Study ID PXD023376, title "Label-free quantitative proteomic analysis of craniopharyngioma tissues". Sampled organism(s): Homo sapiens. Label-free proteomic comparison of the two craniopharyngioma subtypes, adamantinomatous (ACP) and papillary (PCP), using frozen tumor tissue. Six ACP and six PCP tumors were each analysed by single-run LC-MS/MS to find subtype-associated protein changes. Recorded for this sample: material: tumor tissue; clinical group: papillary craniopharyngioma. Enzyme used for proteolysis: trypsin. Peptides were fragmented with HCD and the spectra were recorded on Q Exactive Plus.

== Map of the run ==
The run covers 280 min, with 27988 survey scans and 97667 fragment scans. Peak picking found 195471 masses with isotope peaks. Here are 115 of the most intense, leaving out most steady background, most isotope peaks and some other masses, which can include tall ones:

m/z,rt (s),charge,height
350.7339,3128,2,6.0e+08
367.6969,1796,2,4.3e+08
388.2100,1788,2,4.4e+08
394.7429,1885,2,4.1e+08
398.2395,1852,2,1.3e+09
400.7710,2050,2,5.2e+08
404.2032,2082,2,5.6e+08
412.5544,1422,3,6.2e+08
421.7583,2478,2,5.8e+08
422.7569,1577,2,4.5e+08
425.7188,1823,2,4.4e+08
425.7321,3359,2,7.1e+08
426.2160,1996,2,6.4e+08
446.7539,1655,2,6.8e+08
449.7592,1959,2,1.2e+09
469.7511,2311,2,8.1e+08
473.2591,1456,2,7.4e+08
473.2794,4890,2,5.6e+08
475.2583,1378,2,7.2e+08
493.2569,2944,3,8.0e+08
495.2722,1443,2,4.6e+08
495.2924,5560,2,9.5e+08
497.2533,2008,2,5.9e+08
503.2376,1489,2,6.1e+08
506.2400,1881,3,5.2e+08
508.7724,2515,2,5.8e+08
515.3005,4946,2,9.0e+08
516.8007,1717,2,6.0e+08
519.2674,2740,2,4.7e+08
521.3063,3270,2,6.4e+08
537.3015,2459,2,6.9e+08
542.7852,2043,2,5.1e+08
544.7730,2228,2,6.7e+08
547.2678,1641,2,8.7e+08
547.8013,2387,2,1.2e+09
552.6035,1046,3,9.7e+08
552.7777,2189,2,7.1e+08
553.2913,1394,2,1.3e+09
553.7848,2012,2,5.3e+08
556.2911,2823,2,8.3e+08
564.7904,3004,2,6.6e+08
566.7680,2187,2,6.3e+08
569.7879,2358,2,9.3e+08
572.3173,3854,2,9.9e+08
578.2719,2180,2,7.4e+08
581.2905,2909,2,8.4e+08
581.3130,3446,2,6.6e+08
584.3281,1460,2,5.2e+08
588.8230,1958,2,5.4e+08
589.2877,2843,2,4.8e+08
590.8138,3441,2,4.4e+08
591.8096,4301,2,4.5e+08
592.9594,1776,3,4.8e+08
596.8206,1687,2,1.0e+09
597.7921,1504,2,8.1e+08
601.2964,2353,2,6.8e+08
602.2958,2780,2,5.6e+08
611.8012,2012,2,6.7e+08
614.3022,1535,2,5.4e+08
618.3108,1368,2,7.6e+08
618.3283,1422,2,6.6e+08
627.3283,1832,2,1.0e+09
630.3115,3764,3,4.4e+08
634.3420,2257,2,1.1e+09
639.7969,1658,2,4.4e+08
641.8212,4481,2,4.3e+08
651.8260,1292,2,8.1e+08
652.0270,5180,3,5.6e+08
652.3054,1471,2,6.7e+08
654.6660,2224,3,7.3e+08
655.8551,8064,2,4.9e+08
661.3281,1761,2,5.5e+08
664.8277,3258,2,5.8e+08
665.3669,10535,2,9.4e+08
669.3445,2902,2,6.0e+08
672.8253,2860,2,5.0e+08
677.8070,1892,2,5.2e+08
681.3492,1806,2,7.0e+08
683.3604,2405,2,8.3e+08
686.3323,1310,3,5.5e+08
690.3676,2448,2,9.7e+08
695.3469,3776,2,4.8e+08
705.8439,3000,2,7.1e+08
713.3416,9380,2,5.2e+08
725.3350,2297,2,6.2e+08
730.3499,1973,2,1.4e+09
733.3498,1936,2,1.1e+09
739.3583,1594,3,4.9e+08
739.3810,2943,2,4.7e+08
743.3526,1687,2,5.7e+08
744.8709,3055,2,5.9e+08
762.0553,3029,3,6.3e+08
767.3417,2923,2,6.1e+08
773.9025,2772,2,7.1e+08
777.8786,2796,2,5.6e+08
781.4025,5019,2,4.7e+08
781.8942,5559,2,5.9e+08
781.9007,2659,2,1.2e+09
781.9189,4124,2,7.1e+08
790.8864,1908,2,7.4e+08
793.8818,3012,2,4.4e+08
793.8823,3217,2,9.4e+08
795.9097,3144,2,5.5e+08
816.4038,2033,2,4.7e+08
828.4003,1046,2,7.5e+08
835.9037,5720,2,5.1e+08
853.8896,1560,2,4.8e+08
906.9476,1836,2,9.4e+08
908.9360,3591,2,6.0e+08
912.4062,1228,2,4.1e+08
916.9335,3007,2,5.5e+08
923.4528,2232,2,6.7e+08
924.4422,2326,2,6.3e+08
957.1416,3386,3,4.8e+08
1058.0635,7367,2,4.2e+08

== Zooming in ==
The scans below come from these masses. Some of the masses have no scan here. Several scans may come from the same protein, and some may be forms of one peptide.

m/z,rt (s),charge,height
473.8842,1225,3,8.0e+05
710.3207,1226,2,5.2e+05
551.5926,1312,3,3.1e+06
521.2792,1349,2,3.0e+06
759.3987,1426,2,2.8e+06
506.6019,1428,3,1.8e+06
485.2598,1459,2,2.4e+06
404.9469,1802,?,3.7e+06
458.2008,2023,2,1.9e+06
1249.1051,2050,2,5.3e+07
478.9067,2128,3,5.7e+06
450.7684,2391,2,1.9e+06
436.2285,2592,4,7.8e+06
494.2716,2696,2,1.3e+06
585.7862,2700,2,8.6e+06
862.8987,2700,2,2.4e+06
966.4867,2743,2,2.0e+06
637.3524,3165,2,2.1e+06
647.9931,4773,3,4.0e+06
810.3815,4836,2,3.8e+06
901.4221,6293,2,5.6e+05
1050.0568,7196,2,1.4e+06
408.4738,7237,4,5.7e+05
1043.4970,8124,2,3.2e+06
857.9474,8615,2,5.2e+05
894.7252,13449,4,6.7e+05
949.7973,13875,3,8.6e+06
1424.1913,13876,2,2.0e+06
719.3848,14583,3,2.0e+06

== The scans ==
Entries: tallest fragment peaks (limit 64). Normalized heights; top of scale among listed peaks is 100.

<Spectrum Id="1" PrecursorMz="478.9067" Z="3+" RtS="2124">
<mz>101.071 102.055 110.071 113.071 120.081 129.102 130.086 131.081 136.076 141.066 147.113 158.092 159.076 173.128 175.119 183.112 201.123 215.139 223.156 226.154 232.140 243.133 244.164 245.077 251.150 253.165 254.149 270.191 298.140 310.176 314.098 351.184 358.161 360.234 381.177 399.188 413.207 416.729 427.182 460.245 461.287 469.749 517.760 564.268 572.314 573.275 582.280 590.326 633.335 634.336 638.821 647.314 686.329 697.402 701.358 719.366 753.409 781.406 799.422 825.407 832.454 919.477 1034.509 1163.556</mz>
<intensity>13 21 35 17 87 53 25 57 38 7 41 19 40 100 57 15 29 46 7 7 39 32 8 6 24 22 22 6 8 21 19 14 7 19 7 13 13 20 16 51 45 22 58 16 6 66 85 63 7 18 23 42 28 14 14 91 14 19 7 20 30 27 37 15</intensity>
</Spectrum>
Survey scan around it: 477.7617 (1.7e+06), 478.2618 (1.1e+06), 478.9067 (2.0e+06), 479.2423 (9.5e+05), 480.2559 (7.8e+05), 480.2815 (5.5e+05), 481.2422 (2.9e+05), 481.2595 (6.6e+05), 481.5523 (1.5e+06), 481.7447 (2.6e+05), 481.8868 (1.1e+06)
Peak labels:
| m/z | ion |
|---|---|
| 173.128 | int. SL-CO |
| 719.366 | y6 |
| 582.280 | y10²⁺ |
| 573.275 | y10-H2O²⁺ |
| 590.326 | y5 |
| 517.760 | y9²⁺ |
| 131.081 | a2 |
| 175.119 | y1 |
| 460.245 | y8²⁺ |
| 215.139 | int. LE-CO |
| 461.287 | y4 |
| 159.076 | b2 |
| 232.140 | y2 |
| 1034.509 | y9 |
| 243.133 | int. LE |
| 832.454 | y7 |
| 201.123 | int. SL |
| 919.477 | y8 |
| 638.821 | y11²⁺ |
| 254.149 | b3-H2O |
| 102.055 | imm. E |
| 416.729 | y7²⁺ |
| 158.092 | y1-NH3 |
| 360.234 | y3 |
| 183.112 | int. SL-H2O |
| 1163.556 | y10 |
| 701.358 | y6-H2O |
| 351.184 | y6-H2O²⁺ |
| 244.164 | a3 |
| 358.161 | int. LEN[+0.9840] |
| 141.066 | b2-H2O |
| 572.314 | y5-H2O |
| 245.077 | int. EN[+0.9840] |
Ranking:
* ASLEN[+0.9840]SLEETKGR 99%
Protein: Keratin, type I cytoskeletal 14 (KRT14, P02533) (or a close relative)

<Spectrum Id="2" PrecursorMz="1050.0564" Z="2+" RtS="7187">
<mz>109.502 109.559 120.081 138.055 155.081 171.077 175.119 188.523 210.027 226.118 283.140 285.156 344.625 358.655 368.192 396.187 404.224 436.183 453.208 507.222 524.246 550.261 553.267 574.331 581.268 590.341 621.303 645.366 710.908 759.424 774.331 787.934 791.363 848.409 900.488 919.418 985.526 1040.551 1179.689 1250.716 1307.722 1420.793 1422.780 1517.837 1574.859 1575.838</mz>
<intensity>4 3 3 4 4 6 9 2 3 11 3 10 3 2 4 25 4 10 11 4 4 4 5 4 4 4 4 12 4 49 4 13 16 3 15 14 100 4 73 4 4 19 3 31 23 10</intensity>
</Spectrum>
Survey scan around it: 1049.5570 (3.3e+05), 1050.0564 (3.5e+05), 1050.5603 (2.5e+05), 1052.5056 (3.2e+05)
Peak labels:
| m/z | ion |
|---|---|
| 759.424 | y16²⁺ |
| 1517.837 | y16 |
| 1574.859 | y17 |
| 1420.793 | y15 |
| 787.934 | y17²⁺ |
| 175.119 | y1 |
| 155.081 | b2 |
| 581.268 | b7 |
| 524.246 | b6 |
| 507.222 | b6-NH3 |
| 1040.551 | precursor-H2O²⁺ |
| 283.140 | b3 |
Ranking:
* GPQGPSGPPGVPGSPGSSRPGLR picked at isotope +1 60%
Protein: Collagen alpha-3(IV) chain (COL4A3, Q01955), if the peptide is right

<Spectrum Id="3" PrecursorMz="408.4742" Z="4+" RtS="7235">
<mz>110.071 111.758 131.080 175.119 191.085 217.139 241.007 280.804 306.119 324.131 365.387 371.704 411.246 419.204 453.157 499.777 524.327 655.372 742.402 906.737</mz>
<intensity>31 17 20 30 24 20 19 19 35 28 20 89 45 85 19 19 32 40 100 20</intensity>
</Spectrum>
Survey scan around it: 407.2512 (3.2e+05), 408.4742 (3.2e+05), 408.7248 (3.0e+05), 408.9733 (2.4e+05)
Peak labels:
| m/z | ion |
|---|---|
| 742.402 | y6 |
| 371.704 | y6²⁺ |
| 419.204 | b4-H2O |
| 411.246 | y3 |
| 655.372 | y5 |
| 306.119 | b3-H2O |
| 524.327 | y4 |
| 110.071 | imm. H |
| 175.119 | y1 |
| 324.131 | b3 |
Ranking:
* EGHLPEILSMIHVR 90%
Protein: Cystine/glutamate transporter (SLC7A11, Q9UPY5)

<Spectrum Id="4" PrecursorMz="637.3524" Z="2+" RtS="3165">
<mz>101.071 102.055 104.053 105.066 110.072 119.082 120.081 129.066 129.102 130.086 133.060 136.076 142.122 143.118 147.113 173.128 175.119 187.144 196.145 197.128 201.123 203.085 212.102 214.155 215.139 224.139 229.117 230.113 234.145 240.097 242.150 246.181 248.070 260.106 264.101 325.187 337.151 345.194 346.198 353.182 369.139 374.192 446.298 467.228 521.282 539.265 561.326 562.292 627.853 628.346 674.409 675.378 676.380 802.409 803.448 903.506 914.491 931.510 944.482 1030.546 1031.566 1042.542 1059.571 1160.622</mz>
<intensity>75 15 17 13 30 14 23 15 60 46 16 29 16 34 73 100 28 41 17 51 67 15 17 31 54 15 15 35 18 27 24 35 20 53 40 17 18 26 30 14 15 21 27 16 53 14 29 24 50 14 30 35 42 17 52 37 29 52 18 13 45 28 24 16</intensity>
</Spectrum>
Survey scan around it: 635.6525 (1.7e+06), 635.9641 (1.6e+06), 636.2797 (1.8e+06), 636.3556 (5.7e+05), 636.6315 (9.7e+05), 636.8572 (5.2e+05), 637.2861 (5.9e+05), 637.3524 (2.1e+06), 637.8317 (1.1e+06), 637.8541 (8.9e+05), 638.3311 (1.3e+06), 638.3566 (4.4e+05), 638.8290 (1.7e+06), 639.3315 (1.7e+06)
Peak labels:
| m/z | ion |
|---|---|
| 101.071 | imm. Q |
| 147.113 | y1 |
| 129.102 | y1-H2O |
| 215.139 | b2 |
| 521.282 | y9-H2O²⁺ |
| 931.510 | y8 |
| 803.448 | y7 |
| 197.128 | b2-H2O |
| 130.086 | y1-NH3 |
| 187.144 | a2 |
| 246.181 | y2 |
| 674.409 | y6 |
| 561.326 | y5 |
| 914.491 | y8-NH3 |
| 1042.542 | y9-NH3 |
| 446.298 | y4 |
| 1059.571 | y9 |
| 325.187 | b3-H2O |
| 1160.622 | y10 |
| 102.055 | imm. E |
| 628.346 | precursor-H2O²⁺ |
Ranking:
* ITQQELDTVVK 99%
Protein: Protein ERGIC-53 (LMAN1, P49257)

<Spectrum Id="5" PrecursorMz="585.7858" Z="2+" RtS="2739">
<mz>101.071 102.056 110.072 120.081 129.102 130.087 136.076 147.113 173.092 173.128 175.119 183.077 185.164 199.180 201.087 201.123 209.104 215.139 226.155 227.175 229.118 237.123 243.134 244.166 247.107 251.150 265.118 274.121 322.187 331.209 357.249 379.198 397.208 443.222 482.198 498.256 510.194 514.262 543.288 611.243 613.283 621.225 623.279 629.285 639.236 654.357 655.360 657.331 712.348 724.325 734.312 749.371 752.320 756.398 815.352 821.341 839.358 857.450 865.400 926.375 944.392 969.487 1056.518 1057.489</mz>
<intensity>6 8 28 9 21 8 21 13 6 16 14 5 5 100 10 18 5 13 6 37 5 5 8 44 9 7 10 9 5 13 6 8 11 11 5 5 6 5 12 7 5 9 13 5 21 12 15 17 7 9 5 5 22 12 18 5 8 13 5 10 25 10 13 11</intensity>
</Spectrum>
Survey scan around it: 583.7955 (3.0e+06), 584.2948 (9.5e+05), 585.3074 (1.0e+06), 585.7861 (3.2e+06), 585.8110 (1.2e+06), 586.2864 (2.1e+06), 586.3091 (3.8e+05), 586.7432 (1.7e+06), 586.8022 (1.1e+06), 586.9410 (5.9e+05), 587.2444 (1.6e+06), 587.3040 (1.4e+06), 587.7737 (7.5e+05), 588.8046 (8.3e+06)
Peak labels:
| m/z | ion |
|---|---|
| 199.180 | a2 |
| 227.175 | b2 |
| 110.072 | imm. H |
| 944.392 | y9 |
| 815.352 | y8 |
| 443.222 | y4 |
| 1057.489 | y10 |
| 926.375 | y9-H2O |
| 102.056 | imm. E |
| 629.285 | y6 |
| 514.262 | y5 |
| 865.400 | b8 |
| 322.187 | int. AHL |
Ranking:
* LLEGEDAHLSS 99%
Protein: Keratin, type I cytoskeletal 14 (KRT14, P02533) (or a close relative)

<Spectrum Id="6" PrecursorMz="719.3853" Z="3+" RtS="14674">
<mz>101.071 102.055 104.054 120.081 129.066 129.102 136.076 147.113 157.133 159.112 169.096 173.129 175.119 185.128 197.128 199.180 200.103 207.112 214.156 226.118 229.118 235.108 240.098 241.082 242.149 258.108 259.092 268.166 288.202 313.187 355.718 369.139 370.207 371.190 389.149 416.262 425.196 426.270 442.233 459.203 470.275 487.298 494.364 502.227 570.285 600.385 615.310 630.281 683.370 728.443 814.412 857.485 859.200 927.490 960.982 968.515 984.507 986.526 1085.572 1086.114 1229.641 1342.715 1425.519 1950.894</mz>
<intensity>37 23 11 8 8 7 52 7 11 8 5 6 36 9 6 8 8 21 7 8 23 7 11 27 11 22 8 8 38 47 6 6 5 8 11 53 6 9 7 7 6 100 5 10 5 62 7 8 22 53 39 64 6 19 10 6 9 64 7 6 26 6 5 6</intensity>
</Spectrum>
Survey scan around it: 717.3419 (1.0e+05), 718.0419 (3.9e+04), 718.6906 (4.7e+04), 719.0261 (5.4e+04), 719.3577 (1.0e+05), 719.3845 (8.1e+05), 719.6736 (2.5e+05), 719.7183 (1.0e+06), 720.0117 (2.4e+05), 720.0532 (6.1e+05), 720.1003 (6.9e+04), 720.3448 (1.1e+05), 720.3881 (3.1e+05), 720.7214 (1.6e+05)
Peak labels:
| m/z | ion |
|---|---|
| 487.298 | y4 |
| 857.485 | y7 |
| 986.526 | y8 |
| 600.385 | y5 |
| 416.262 | y3 |
| 728.443 | y6 |
| 313.187 | b3 |
| 814.412 | b7 |
| 288.202 | y2 |
| 101.071 | imm. Q |
| 175.119 | y1 |
| 241.082 | int. EE-H2O |
| 1229.641 | y11 |
| 229.118 | int. VE |
| 102.055 | imm. E |
| 683.370 | b6 |
| 258.108 | int. QE |
| 927.490 | b8 |
| 157.133 | a2 |
| 242.149 | int. QI |
| 389.149 | int. QEM |
| 104.054 | imm. M |
| 240.098 | int. QE-H2O |
| 984.507 | b9 |
| 185.128 | b2 |
| 426.270 | b4 |
| 200.103 | int. AQ |
| 371.190 | int. IQE |
| 259.092 | int. EE |
| 214.156 | int. QI-CO |
| 442.233 | int. EQLA |
| 1342.715 | y12 |
| 968.515 | y8-H2O |
| 470.275 | y4-NH3 |
| 370.207 | int. QIQ |
Ranking:
* LAQIQEMIGSVEEQLAQLR 99%
Protein: Keratin, type I cytoskeletal 14 (KRT14, P02533) (or a close relative)

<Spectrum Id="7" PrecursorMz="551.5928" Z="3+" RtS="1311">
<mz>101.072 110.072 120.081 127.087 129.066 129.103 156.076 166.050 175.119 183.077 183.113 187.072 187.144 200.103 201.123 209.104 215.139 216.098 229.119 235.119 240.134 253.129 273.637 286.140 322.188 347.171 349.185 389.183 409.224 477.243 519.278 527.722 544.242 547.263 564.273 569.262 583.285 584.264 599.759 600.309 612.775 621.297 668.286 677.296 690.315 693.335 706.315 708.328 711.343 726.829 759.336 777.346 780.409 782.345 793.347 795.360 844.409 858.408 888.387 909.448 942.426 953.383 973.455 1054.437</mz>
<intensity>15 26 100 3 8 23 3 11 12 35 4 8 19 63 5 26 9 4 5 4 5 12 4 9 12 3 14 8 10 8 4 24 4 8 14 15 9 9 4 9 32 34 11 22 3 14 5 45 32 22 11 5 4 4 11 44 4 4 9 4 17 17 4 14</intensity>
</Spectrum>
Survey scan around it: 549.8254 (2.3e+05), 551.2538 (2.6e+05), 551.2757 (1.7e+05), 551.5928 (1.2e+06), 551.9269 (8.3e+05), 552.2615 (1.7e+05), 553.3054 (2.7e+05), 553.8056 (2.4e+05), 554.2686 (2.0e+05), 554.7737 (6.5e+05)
Peak labels:
| m/z | ion |
|---|---|
| 120.081 | imm. F |
| 708.328 | y7 |
| 795.360 | y8 |
| 621.297 | y6 |
| 711.343 | b7 |
| 110.072 | imm. H |
| 209.104 | b2 |
| 942.426 | y9 |
| 101.072 | imm. Q |
| 693.335 | b7-H2O |
| 564.273 | y5 |
| 349.185 | y3 |
| 322.188 | b3 |
| 175.119 | y1 |
| 409.224 | b4 |
| 583.285 | b6 |
| 477.243 | y4 |
| 389.183 | y8-H2O²⁺ |
| 201.123 | int. LS |
| 777.346 | y8-H2O |
| 273.637 | y5-H2O²⁺ |
| 858.408 | b8 |
| 183.113 | int. LS-H2O |
| 216.098 | int. SQ |
| 690.315 | y7-H2O |
| 347.171 | b7-H2O²⁺ |
Ranking:
* AHLSSSQFSSGSQSSR 99%
Protein: Keratin, type I cytoskeletal 14 (KRT14, P02533) (or a close relative)

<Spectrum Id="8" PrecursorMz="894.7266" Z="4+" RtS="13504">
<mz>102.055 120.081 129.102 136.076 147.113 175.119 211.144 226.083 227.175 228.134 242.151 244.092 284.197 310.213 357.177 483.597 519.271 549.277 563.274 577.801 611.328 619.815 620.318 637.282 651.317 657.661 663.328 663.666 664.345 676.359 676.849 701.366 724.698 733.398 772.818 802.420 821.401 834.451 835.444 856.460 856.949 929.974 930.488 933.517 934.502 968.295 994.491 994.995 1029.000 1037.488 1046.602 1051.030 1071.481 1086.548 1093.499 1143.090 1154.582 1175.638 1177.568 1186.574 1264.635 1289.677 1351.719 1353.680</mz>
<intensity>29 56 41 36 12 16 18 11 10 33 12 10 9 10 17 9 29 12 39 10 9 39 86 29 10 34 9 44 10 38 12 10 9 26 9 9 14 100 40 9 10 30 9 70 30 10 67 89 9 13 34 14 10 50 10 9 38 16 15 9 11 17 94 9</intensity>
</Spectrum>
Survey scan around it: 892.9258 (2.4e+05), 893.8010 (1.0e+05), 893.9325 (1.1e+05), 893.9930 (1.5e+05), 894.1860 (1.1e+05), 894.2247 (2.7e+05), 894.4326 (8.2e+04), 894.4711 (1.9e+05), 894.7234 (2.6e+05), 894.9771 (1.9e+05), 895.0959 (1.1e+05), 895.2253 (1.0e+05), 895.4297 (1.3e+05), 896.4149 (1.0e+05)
Peak labels: nothing assigned
Ranking: unknown

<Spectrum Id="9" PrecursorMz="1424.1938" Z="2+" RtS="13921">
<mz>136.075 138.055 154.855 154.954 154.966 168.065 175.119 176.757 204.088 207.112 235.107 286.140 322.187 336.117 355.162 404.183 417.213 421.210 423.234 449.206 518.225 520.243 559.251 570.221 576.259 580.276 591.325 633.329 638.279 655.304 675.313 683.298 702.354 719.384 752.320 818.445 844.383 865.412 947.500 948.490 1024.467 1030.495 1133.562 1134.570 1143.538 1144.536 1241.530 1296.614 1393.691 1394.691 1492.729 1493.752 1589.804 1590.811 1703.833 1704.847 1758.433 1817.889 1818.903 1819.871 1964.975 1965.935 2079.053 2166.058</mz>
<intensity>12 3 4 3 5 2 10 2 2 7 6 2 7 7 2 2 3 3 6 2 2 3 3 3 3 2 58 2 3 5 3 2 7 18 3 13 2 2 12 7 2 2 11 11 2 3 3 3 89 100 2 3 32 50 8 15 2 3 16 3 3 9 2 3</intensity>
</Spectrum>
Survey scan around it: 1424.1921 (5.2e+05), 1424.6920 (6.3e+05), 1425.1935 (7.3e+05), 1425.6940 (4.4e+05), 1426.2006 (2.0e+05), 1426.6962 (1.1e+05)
Peak labels:
| m/z | ion |
|---|---|
| 1394.691 | y11 iso1 |
| 1393.691 | y11 |
| 591.325 | y5 |
| 1590.811 | y13 iso1 |
| 1589.804 | y13 |
| 719.384 | y6 |
| 1704.847 | y14 iso1 |
| 818.445 | y7 |
| 136.075 | imm. Y |
| 947.500 | y8 |
| 1134.570 | y9 iso1 |
| 1133.562 | y9 |
| 175.119 | y1 |
| 1703.833 | y14 |
| 322.187 | y2 |
| 702.354 | y6-NH3 |
| 207.112 | a2 |
| 336.117 | int. YN[+0.9840]G |
| 235.107 | b2 |
| 423.234 | y3 |
| 655.304 | a6 |
| 752.320 | b7-H2O |
| 570.221 | b5 |
| 1817.889 | y15 |
| 1241.530 | b11-NH3 |
| 417.213 | int. PATF |
| 1296.614 | y10 |
| 1964.975 | y16 |
| 1144.536 | b10 |
| 675.313 | int. PYWEV |
| 1492.729 | y12 |
| 865.412 | b8-H2O |
| 1030.495 | b9 |
| 286.140 | int. N[+0.9840]GI |
| 683.298 | b6 |
Ranking:
* AYYN[+0.9840]GISLFNNPVPYWEVQPATFR 98%
Protein: Biglycan (BGN, P21810)

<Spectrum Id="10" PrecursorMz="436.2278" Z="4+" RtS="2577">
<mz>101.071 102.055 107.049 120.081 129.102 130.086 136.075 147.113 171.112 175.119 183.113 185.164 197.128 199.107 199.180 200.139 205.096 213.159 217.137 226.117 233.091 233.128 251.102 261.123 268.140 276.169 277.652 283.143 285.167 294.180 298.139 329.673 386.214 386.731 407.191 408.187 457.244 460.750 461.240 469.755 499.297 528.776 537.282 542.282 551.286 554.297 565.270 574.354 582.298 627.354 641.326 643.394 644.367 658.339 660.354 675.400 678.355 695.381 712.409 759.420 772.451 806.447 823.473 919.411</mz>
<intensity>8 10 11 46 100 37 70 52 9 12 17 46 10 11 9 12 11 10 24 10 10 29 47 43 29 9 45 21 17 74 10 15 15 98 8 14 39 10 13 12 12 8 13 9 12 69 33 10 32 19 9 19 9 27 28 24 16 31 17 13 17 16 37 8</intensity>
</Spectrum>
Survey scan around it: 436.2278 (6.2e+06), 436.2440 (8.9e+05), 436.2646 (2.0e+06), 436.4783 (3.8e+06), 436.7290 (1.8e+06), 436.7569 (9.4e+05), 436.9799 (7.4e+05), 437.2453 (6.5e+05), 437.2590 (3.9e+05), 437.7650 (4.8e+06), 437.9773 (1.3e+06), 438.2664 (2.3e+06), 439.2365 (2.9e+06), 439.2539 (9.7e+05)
Peak labels:
| m/z | ion |
|---|---|
| 129.102 | y1-H2O |
| 294.180 | y2 |
| 136.075 | imm. Y |
| 554.297 | y4 |
| 147.113 | y1 |
| 251.102 | int. YS |
| 120.081 | imm. F |
| 277.652 | y4²⁺ |
| 261.123 | int. PY |
| 457.244 | y3 |
| 130.086 | y1-NH3 |
| 823.473 | b7 |
| 565.270 | b5-NH3 |
| 582.298 | b5 |
| 695.381 | b6 |
| 233.128 | int. PY-CO |
| 268.140 | b2-NH3 |
| 285.167 | b2 |
| 678.355 | b6-NH3 |
| 806.447 | b7-NH3 |
| 461.240 | b8-NH3²⁺ |
| 469.755 | b8²⁺ |
| 551.286 | b9²⁺ |
| 102.055 | imm. E |
| 298.139 | int. PAE |
| 233.091 | int. YS-H2O |
| 460.750 | b8-H2O²⁺ |
| 276.169 | y2-H2O |
| 641.326 | y5 |
| 542.282 | b9-H2O²⁺ |
| 407.191 | int. KDY |
| 919.411 | y7 |
| 101.071 | a1 |
Ranking:
* QRPAEIKDYSPYFK 99%
Protein: Keratin, type I cytoskeletal 14 (KRT14, P02533) (or a close relative)

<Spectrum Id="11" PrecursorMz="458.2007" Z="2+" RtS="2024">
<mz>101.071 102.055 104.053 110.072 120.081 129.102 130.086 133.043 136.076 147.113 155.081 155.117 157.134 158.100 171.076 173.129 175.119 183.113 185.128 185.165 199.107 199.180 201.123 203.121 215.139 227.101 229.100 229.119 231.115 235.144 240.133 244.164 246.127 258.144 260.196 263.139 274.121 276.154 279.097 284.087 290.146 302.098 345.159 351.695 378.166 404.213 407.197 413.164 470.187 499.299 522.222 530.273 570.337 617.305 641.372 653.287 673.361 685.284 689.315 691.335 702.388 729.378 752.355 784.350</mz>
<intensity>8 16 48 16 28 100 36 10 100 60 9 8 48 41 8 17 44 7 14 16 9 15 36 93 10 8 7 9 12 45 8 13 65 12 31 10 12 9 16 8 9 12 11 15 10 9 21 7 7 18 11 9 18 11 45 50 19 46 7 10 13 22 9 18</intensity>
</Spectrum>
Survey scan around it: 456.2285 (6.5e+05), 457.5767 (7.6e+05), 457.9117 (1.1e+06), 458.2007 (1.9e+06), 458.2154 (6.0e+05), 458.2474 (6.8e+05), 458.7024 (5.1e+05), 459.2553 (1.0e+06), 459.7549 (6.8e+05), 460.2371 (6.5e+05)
Peak labels:
| m/z | ion |
|---|---|
| 136.076 | imm. Y |
| 129.102 | y1-H2O |
| 203.121 | a2 |
| 147.113 | y1 |
| 104.053 | imm. M |
| 685.284 | y5 |
| 130.086 | y1-NH3 |
| 407.197 | y3 |
| 784.350 | y6 |
| 102.055 | imm. E |
| 258.144 | y2-H2O |
| 231.115 | b2 |
| 522.222 | y4 |
| 378.166 | int. VYD |
| 276.154 | y2 |
Ranking:
* MVYDMEK 99%
Protein: Nicastrin (NCSTN, Q92542)

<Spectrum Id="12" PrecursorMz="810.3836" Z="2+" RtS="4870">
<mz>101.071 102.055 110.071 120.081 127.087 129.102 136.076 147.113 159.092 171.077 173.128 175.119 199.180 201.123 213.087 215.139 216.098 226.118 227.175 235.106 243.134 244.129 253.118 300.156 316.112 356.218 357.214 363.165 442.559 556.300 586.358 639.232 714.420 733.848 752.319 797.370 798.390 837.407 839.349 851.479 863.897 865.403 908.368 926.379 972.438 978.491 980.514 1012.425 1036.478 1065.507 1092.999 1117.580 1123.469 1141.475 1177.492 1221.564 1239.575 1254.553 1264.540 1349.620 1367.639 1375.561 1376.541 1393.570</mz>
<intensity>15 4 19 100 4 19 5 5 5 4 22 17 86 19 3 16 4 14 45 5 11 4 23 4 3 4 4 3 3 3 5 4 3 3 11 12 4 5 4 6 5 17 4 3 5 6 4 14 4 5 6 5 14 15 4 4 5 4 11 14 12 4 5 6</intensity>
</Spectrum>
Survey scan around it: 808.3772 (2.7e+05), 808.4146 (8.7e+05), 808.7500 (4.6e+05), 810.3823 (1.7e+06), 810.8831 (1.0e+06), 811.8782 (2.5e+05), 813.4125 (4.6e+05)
Against scan 5, the neutral mass is about 449.20 Da heavier. Shared peaks include scan 5's b2 and b8. Shifted by that mass: that scan's y8 to 1264.540 (y12 here), y9 to 1393.570 (y13 here).
Peak labels:
| m/z | ion |
|---|---|
| 120.081 | imm. F |
| 199.180 | a2 |
| 227.175 | b2 |
| 253.118 | y2 |
| 173.128 | int. LS-CO |
| 201.123 | int. LS |
| 110.071 | imm. H |
| 865.403 | b8 |
| 215.139 | int. LE-CO |
| 101.071 | imm. Q |
| 1349.620 | b13-H2O |
| 1367.639 | b13 |
| 243.134 | int. LE |
| 1264.540 | y12 |
| 1393.570 | y13 |
| 978.491 | b9 |
| 1065.507 | b10 |
| 235.106 | y2-H2O |
| 837.407 | a8 |
| 1239.575 | b12 |
| 1376.541 | y13-NH3 |
| 1221.564 | b12-H2O |
| 102.055 | imm. E |
| 216.098 | int. SQ |
| 1375.561 | y13-H2O |
| 356.218 | b3 |
| 300.156 | int. LEG |
| 363.165 | y3-H2O |
| 316.112 | int. EGE |
Ranking:
* LLEGEDAHLSSSQFS 99%
Protein: Keratin, type I cytoskeletal 14 (KRT14, P02533) (or a close relative)

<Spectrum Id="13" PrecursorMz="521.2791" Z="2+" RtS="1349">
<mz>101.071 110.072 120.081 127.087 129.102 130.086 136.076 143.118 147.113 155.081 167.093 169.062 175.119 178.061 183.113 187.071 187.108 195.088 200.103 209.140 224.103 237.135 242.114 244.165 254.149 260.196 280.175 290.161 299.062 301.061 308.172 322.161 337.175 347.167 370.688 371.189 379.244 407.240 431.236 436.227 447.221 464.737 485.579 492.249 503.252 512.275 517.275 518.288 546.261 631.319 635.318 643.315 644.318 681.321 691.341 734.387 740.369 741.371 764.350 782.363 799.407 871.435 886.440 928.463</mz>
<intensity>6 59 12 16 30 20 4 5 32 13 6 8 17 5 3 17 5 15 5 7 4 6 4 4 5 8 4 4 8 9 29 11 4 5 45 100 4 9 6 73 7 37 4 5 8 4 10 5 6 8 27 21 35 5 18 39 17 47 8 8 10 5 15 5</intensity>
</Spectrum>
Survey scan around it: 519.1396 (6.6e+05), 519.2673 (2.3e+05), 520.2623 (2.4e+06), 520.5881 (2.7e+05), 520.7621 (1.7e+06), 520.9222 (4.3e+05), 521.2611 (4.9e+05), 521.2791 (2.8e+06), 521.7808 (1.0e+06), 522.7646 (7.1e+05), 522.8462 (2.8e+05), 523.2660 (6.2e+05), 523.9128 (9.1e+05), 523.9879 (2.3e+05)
Peak labels:
| m/z | ion |
|---|---|
| 436.227 | y7²⁺ |
| 110.072 | imm. H |
| 734.387 | y6 |
| 464.737 | y8²⁺ |
| 147.113 | y1 |
| 129.102 | y1-H2O |
| 308.172 | b3 |
| 635.318 | y5 |
| 130.086 | y1-NH3 |
| 407.240 | b4 |
| 764.350 | b7-H2O |
| 782.363 | b7 |
| 260.196 | y2 |
| 928.463 | y8 |
| 143.118 | a2 |
| 512.275 | precursor-H2O²⁺ |
| 379.244 | a4 |
| 290.161 | b3-H2O |
| 280.175 | a3 |
Ranking:
* LGHVNC[+57.0215]TIK 99%
Protein: Reticulon-4 (RTN4, Q9NQC3)

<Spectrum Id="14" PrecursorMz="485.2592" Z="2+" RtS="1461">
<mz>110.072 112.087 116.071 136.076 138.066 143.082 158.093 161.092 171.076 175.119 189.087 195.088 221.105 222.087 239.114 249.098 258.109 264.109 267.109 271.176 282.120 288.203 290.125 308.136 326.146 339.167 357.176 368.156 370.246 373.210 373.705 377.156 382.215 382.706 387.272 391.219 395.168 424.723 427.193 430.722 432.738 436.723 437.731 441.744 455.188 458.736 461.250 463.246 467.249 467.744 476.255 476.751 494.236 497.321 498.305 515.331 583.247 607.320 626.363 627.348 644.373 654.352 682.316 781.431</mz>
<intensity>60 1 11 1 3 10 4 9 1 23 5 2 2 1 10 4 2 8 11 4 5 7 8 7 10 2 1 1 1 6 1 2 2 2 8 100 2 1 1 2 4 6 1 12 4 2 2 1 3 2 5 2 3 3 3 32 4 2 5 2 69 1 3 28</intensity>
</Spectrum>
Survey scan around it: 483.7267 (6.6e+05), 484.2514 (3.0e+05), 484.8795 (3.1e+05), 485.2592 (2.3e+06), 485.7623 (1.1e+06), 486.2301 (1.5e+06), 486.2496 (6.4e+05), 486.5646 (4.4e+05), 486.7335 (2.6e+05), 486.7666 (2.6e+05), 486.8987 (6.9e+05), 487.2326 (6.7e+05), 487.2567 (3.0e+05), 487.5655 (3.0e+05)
Peak labels:
| m/z | ion |
|---|---|
| 391.219 | y6²⁺ |
| 644.373 | y5 |
| 110.072 | imm. H |
| 515.331 | y4 |
| 781.431 | y6 |
| 175.119 | y1 |
| 441.744 | y7²⁺ |
| 267.109 | int. HE |
| 326.146 | b3 |
| 239.114 | int. TH |
| 161.092 | a2 |
| 387.272 | y3 |
| 288.203 | y2 |
| 308.136 | b3-H2O |
| 626.363 | y5-H2O |
| 189.087 | b2 |
| 476.255 | precursor-H2O²⁺ |
| 158.093 | y1-NH3 |
| 455.188 | b4 |
| 249.098 | int. HE-H2O |
| 271.176 | y2-NH3 |
| 583.247 | b5 |
| 432.738 | y7-H2O²⁺ |
| 682.316 | b6 |
| 494.236 | int. HEQV |
| 498.305 | y4-NH3 |
| 497.321 | y4-H2O |
| 627.348 | y5-NH3 |
| 382.706 | y6-NH3²⁺ |
| 476.751 | precursor-NH3²⁺ |
| 382.215 | y6-H2O²⁺ |
| 221.105 | int. TH-H2O |
| 395.168 | int. HEQ |
| 258.109 | int. EQ |
| 339.167 | int. EQV-H2O |
| 377.156 | int. HEQ-H2O |
| 357.176 | int. EQV |
| 427.193 | a4 |
| 171.076 | b2-H2O |
| 370.246 | y3-NH3 |
| 368.156 | int. THE |
| 112.087 | imm. R-NH3 |
Ranking:
* STHEQVLR 99%
Protein: Keratin, type I cytoskeletal 14 (KRT14, P02533) (or a close relative)

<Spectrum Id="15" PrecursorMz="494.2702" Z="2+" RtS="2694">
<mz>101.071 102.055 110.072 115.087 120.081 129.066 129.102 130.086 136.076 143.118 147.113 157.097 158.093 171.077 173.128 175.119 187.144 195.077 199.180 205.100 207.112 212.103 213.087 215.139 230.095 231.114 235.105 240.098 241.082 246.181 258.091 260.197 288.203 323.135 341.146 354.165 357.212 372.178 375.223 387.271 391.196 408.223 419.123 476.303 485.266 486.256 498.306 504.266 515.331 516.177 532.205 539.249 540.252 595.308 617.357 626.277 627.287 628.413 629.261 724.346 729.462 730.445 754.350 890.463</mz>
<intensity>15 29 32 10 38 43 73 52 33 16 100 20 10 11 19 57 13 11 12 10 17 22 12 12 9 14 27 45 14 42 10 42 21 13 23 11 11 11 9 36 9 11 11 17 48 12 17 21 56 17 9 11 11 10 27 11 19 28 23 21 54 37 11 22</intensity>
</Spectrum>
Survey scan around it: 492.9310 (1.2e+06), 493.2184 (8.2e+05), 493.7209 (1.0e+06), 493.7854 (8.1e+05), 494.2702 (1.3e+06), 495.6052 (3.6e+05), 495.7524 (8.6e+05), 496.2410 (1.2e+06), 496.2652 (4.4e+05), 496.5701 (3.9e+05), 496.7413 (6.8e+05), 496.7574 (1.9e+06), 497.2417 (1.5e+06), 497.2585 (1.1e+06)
Peak labels:
| m/z | ion |
|---|---|
| 147.113 | y1 |
| 129.102 | y1-H2O |
| 130.086 | y1-NH3 |
| 485.266 | precursor-H2O²⁺ |
| 240.098 | b2-H2O |
| 246.181 | y2 |
| 730.445 | y6 |
| 102.055 | imm. E |
| 617.357 | y5 |
| 724.346 | b6-H2O |
| 504.266 | y4 |
| 101.071 | a1 |
| 241.082 | b2-NH3 |
| 486.256 | y4-H2O |
| 372.178 | int. LEE |
| 357.212 | y3-H2O |
| 354.165 | b3-NH3 |
| 595.308 | b5-H2O |
| 375.223 | y3 |
Ranking:
* QELLEEVK 99%
Protein: Vasodilator-stimulated phosphoprotein (VASP, P50552)

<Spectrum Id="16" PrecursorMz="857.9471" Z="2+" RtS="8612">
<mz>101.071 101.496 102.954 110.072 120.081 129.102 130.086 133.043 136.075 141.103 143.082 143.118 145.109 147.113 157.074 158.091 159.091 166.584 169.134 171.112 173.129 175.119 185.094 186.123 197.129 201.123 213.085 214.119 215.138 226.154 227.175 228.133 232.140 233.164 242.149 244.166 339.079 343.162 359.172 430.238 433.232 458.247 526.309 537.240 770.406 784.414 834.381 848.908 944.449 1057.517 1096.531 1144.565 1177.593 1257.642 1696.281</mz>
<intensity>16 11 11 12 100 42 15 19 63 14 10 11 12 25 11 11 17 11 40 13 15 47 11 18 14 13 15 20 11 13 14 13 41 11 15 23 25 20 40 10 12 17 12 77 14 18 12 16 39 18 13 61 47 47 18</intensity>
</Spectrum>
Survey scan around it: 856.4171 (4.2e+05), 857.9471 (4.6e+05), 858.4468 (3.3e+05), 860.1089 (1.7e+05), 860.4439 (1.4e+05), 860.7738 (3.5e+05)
Peak labels:
| m/z | ion |
|---|---|
| 1144.565 | y11 |
| 1257.642 | y12 |
| 129.102 | y1-H2O |
| 359.172 | b3 |
| 944.449 | y9 |
| 147.113 | y1 |
| 244.166 | y2 |
| 133.043 | imm. C(cam) |
| 1057.517 | y10 |
| 784.414 | y8 |
| 458.247 | b4 |
| 130.086 | y1-NH3 |
| 226.154 | y2-H2O |
Ranking:
* LMNVLSLC[+57.0215]GPESGLPK 99%
Protein: Protein furry homolog-like (FRYL, O94915)

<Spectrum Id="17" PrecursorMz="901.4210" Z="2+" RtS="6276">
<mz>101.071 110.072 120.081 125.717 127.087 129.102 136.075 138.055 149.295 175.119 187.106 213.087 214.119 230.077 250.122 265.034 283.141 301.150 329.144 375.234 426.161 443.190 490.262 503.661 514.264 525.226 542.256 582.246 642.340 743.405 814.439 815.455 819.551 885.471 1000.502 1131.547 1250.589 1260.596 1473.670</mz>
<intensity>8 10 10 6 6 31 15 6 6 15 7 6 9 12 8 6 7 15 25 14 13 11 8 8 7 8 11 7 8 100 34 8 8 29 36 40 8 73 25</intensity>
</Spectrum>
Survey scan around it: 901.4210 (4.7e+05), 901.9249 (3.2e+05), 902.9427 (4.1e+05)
Peak labels:
| m/z | ion |
|---|---|
| 743.405 | y7 |
| 1260.596 | y12 |
| 1131.547 | y11 |
| 1000.502 | y10 |
| 814.439 | y8 |
| 885.471 | y9 |
| 329.144 | b4 |
| 301.150 | a4 |
| 175.119 | y1 |
| 375.234 | y3 |
| 426.161 | b5-NH3 |
| 230.077 | b3 |
| 542.256 | b6 |
| 443.190 | b5 |
| 214.119 | int. VN |
| 525.226 | b6-NH3 |
| 490.262 | y4 |
| 514.264 | a6 |
Ranking:
* GGDVNVEMDAAPGVDLSR 99%
Protein: Keratin, type I cytoskeletal 14 (KRT14, P02533) (or a close relative)

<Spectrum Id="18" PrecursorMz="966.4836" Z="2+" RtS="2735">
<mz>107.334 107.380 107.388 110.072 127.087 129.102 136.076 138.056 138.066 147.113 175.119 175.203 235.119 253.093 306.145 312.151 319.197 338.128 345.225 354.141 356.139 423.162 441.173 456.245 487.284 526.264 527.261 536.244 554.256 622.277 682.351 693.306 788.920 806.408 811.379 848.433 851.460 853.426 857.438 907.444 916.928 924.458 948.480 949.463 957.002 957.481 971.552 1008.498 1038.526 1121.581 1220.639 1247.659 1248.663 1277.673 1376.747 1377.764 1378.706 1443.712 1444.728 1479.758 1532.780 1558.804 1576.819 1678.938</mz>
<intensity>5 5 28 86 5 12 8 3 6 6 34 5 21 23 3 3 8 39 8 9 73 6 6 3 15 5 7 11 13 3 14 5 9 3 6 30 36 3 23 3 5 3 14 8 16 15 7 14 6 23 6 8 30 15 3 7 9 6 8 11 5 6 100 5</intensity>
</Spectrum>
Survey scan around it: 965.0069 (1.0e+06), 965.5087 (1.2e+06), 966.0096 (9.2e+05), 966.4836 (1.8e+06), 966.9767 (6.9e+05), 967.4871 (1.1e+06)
Peak labels:
| m/z | ion |
|---|---|
| 1576.819 | y15 |
| 110.072 | imm. H |
| 356.139 | b3 |
| 338.128 | b3-H2O |
| 175.119 | y1 |
| 848.433 | y16-H2O²⁺ |
| 1121.581 | y10 |
| 857.438 | y16²⁺ |
| 235.119 | int. HP |
| 957.481 | precursor-H2O²⁺ |
| 1277.673 | y12 |
| 1008.498 | y9 |
| 1479.758 | y14 |
| 1378.706 | y13 |
| 788.920 | y15²⁺ |
| 1220.639 | y11 |
| 1558.804 | y15-H2O |
| 811.379 | b8 |
| 456.245 | int. PTTGV |
| 924.458 | b9 |
| 806.408 | y7 |
| 907.444 | y8 |
Ranking:
* SMHPTTGVITTTSSQLDR 99%
Protein: Desmocollin-2 (DSC2, Q02487)

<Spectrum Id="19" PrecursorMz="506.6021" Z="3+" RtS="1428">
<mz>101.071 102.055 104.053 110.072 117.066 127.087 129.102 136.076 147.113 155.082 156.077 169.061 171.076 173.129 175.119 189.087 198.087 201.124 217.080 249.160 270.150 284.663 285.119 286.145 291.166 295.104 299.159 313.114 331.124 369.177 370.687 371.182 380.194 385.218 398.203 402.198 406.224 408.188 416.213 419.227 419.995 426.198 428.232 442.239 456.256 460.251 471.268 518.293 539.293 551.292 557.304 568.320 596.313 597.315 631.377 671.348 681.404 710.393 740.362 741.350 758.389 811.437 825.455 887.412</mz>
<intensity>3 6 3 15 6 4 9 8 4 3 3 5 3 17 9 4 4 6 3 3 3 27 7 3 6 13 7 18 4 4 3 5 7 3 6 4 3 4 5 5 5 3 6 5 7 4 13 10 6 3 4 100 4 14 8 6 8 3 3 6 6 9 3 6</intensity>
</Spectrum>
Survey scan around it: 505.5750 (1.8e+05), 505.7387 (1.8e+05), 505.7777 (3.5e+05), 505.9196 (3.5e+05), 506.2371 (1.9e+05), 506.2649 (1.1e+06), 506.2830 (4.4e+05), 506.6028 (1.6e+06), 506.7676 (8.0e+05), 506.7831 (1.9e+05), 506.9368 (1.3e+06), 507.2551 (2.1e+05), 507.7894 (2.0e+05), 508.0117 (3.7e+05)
Peak labels:
| m/z | ion |
|---|---|
| 518.293 | y5 |
| 129.102 | y1-H2O |
| 631.377 | y6 |
| 456.256 | b4 |
| 291.166 | y3 |
| 741.350 | b7-NH3 |
| 671.348 | b6 |
| 102.055 | imm. E |
| 539.293 | b5-H2O |
| 887.412 | b8 |
| 419.227 | y4 |
| 371.182 | b7-NH3²⁺ |
| 557.304 | b5 |
| 402.198 | y4-NH3 |
| 147.113 | y1 |
| 740.362 | b7-H2O |
| 270.150 | b5-H2O²⁺ |
| 385.218 | b3 |
| 101.071 | imm. Q |
| 370.687 | b7-H2O²⁺ |
Ranking:
* REVATNSELVQSGK 99%
Protein: Keratin, type I cytoskeletal 14 (KRT14, P02533) (or a close relative)

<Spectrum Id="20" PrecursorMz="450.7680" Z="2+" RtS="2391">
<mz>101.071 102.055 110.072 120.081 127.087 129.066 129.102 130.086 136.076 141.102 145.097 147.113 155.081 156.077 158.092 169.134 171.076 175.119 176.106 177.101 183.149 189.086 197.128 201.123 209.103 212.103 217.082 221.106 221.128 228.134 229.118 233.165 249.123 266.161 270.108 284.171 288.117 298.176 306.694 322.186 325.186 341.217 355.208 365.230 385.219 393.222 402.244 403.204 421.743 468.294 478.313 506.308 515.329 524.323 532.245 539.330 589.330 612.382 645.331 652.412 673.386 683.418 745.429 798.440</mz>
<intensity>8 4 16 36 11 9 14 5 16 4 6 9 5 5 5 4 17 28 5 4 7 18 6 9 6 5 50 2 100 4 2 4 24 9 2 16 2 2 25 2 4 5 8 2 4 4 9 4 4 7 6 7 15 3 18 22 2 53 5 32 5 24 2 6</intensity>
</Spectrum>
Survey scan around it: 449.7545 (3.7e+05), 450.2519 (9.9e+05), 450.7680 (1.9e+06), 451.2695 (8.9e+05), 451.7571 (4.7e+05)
Peak labels:
| m/z | ion |
|---|---|
| 221.128 | a2 |
| 120.081 | imm. F |
| 652.412 | y6 |
| 249.123 | b2 |
| 539.330 | y5 |
| 110.072 | imm. H |
| 284.171 | y2 |
| 129.102 | y1-H2O |
| 266.161 | y2-H2O |
| 147.113 | y1 |
| 355.208 | y3 |
| 468.294 | y4 |
| 130.086 | y1-NH3 |
| 393.222 | int. ALAH |
| 322.186 | int. LAH |
Ranking:
* TFLALAHK 99%
Protein: Ubiquinone biosynthesis O-methyltransferase, mitochondrial (COQ3, Q9NZJ6)

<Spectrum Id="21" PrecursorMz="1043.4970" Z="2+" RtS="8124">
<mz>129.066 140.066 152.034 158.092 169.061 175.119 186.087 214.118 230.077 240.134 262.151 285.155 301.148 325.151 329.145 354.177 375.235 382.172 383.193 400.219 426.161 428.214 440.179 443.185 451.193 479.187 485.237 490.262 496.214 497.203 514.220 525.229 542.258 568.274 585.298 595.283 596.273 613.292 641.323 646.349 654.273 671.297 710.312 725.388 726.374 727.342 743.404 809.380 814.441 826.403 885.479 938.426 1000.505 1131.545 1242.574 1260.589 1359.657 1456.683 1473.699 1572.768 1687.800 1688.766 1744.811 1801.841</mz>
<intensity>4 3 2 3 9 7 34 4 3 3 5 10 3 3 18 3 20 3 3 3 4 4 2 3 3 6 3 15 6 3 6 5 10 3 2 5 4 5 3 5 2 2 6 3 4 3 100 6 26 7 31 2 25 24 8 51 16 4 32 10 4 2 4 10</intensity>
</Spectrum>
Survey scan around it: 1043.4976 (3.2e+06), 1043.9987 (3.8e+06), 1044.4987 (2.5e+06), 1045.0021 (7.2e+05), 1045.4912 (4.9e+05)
Compared with scan 17, the neutral mass is about 284.15 Da heavier. Shared peaks include that scan's y3, y4, y7, y8, y9, y10, y11 and y12. Shifted by that mass: scan 17's b3 to 514.220 (b6 here), b4 to 613.292 (b7 here), b5 to 727.342 (b8 here), b6 to 826.403 (b9 here).
Peak labels:
| m/z | ion |
|---|---|
| 743.404 | y7 |
| 1260.589 | y12 |
| 186.087 | b2 |
| 1473.699 | y14 |
| 885.479 | y9 |
| 814.441 | y8 |
| 1000.505 | y10 |
| 1131.545 | y11 |
| 375.235 | y3 |
| 329.145 | int. DVN |
| 1359.657 | y13 |
| 490.262 | y4 |
| 1572.768 | y15 |
| 1801.841 | y18 |
| 285.155 | b3 |
| 169.061 | b2-NH3 |
| 1242.574 | y12-H2O |
| 175.119 | y1 |
| 826.403 | b9 |
| 514.220 | b6 |
| 809.380 | b9-NH3 |
| 710.312 | b8-NH3 |
| 496.214 | b6-H2O |
| 262.151 | y2 |
| 613.292 | b7 |
| 646.349 | y6 |
| 595.283 | b7-H2O |
| 214.118 | int. VN |
| 726.374 | y7-NH3 |
| 428.214 | int. DVNV |
| 596.273 | b7-NH3 |
| 1687.800 | y16 |
| 1744.811 | y17 |
| 1456.683 | y14-NH3 |
| 727.342 | b8 |
| 240.134 | int. AAP |
| 230.077 | int. GGD |
| 382.172 | b5-NH3 |
| 497.203 | b6-NH3 |
| 325.151 | b4-NH3 |
| 725.388 | y7-H2O |
| 158.092 | a2 |
| 585.298 | a7 |
| 938.426 | b10-NH3 |
Ranking:
* GQVGGDVNVEMDAAPGVDLSR 99%
Protein: Keratin, type I cytoskeletal 14 (KRT14, P02533) (or a close relative)

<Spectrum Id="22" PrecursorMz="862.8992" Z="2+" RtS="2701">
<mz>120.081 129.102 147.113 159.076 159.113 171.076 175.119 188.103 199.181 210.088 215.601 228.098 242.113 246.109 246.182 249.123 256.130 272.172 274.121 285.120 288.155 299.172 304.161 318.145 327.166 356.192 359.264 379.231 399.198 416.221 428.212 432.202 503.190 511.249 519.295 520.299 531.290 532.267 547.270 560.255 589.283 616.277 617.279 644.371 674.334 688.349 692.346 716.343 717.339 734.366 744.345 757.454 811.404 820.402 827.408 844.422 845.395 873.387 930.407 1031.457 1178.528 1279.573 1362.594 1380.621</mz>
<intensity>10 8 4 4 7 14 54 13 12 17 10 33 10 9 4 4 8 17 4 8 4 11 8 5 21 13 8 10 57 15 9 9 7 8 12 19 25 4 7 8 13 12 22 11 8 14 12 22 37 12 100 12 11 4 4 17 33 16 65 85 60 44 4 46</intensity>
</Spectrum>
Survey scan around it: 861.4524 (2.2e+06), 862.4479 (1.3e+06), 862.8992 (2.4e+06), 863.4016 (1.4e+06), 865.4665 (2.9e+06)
Peak labels:
| m/z | ion |
|---|---|
| 744.345 | y6 |
| 1031.457 | y9 |
| 930.407 | y8 |
| 1178.528 | y10 |
| 175.119 | y1 |
| 1380.621 | y12 |
| 1279.573 | y11 |
| 228.098 | b3-H2O |
| 327.166 | b4-H2O |
| 272.172 | y2 |
| 873.387 | y7 |
| 120.081 | imm. F |
| 428.212 | b5-H2O |
| 246.109 | b3 |
| 432.202 | y3 |
| 547.270 | b6 |
| 288.155 | int. SVT |
| 249.123 | int. TF |
| 159.076 | b2 |
Ranking:
* ASSVTTFTGEPNTC[+57.0215]PR 99%
Protein: Cysteine-rich protein 2 (CRIP2, P52943)

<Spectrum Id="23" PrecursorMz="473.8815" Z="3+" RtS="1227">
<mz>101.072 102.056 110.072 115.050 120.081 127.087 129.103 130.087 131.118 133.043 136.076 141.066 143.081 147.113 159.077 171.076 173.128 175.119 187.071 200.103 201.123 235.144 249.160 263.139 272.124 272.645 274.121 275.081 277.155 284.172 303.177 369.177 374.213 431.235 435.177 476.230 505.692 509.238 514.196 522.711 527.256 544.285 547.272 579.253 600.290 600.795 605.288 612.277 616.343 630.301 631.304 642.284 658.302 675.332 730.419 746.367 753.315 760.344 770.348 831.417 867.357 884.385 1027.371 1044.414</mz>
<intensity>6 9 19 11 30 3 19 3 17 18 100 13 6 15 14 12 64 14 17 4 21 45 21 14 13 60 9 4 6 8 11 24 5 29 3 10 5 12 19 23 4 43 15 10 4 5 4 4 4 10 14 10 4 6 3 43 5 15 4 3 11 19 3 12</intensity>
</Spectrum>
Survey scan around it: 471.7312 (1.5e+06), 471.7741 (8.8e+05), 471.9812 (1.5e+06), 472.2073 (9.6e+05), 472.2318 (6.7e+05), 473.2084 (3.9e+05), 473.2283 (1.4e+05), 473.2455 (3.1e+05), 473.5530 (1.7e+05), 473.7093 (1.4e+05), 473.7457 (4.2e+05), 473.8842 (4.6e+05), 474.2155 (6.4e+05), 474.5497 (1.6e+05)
Peak labels:
| m/z | ion |
|---|---|
| 136.076 | imm. Y |
| 235.144 | a2 |
| 522.711 | y8²⁺ |
| 884.385 | y7 |
| 514.196 | y8-NH3²⁺ |
| 129.103 | y1-H2O |
| 110.072 | imm. H |
| 133.043 | imm. C(cam) |
| 147.113 | y1 |
| 760.344 | b6-H2O |
| 263.139 | b2 |
| 1044.414 | y8 |
| 867.357 | y7-NH3 |
| 642.284 | y5 |
| 579.253 | y9²⁺ |
| 102.056 | imm. E |
| 284.172 | y2 |
| 101.072 | imm. Q |
| 753.315 | y6-NH3 |
| 527.256 | y4 |
| 770.348 | y6 |
| 130.087 | y1-NH3 |
Ranking:
* VYLC[+57.0215]NQDENHK 99%
Protein: Desmocollin-2 (DSC2, Q02487)

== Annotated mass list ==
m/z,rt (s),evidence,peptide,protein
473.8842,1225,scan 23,VYLC[+57.0215]NQDENHK,DSC2
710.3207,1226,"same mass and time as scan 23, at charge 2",VYLC[+57.0215]NQDENHK,DSC2
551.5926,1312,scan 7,AHLSSSQFSSGSQSSR,KRT14 (or a close relative)
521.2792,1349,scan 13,LGHVNC[+57.0215]TIK,RTN4
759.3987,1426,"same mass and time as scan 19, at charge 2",REVATNSELVQSGK,KRT14 (or a close relative)
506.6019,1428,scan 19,REVATNSELVQSGK,KRT14 (or a close relative)
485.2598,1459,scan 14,STHEQVLR,KRT14 (or a close relative)
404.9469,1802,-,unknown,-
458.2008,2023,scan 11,MVYDMEK,NCSTN
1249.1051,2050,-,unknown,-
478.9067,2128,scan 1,ASLEN[+0.9840]SLEETKGR,KRT14 (or a close relative)
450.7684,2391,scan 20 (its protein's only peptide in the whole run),TFLALAHK,COQ3 (rests on one peptide)
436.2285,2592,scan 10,QRPAEIKDYSPYFK,KRT14 (or a close relative)
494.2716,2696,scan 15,QELLEEVK,VASP
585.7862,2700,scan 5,LLEGEDAHLSS,KRT14 (or a close relative)
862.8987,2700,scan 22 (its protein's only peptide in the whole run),ASSVTTFTGEPNTC[+57.0215]PR,CRIP2 (rests on one peptide)
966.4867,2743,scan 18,SMHPTTGVITTTSSQLDR,DSC2
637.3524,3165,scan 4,ITQQELDTVVK,LMAN1
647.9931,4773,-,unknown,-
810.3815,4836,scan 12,LLEGEDAHLSSSQFS,KRT14 (or a close relative)
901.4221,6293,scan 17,GGDVNVEMDAAPGVDLSR,KRT14 (or a close relative)
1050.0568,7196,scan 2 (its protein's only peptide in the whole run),GPQGPSGPPGVPGSPGSSRPGLR picked at isotope +1 (uncertain),"COL4A3, if the peptide is right (rests on one peptide)"
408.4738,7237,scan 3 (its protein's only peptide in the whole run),EGHLPEILSMIHVR,SLC7A11 (rests on one peptide)
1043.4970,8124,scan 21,GQVGGDVNVEMDAAPGVDLSR,KRT14 (or a close relative)
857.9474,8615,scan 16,LMNVLSLC[+57.0215]GPESGLPK,FRYL
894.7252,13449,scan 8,unknown,-
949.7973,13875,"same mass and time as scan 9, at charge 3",AYYN[+0.9840]GISLFNNPVPYWEVQPATFR,BGN
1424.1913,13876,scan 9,AYYN[+0.9840]GISLFNNPVPYWEVQPATFR,BGN
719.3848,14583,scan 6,LAQIQEMIGSVEEQLAQLR,KRT14 (or a close relative)

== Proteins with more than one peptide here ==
- Scans 1, 5, 6, 7, 10, 12, 14, 17, 19 and 21: 10 peptides of Keratin, type I cytoskeletal 14 (KRT14, P02533). These scans cover residues 154-167, 262-282, 315-328, 353-365, 370-388, 418-439 and 462-469 of its 472 residues. 4 of the peptides could also come from a close relative.
- Scans 18 and 23: 2 peptides of Desmocollin-2 (DSC2, Q02487). These scans cover residues 296-313 and 838-848 of its 901 residues.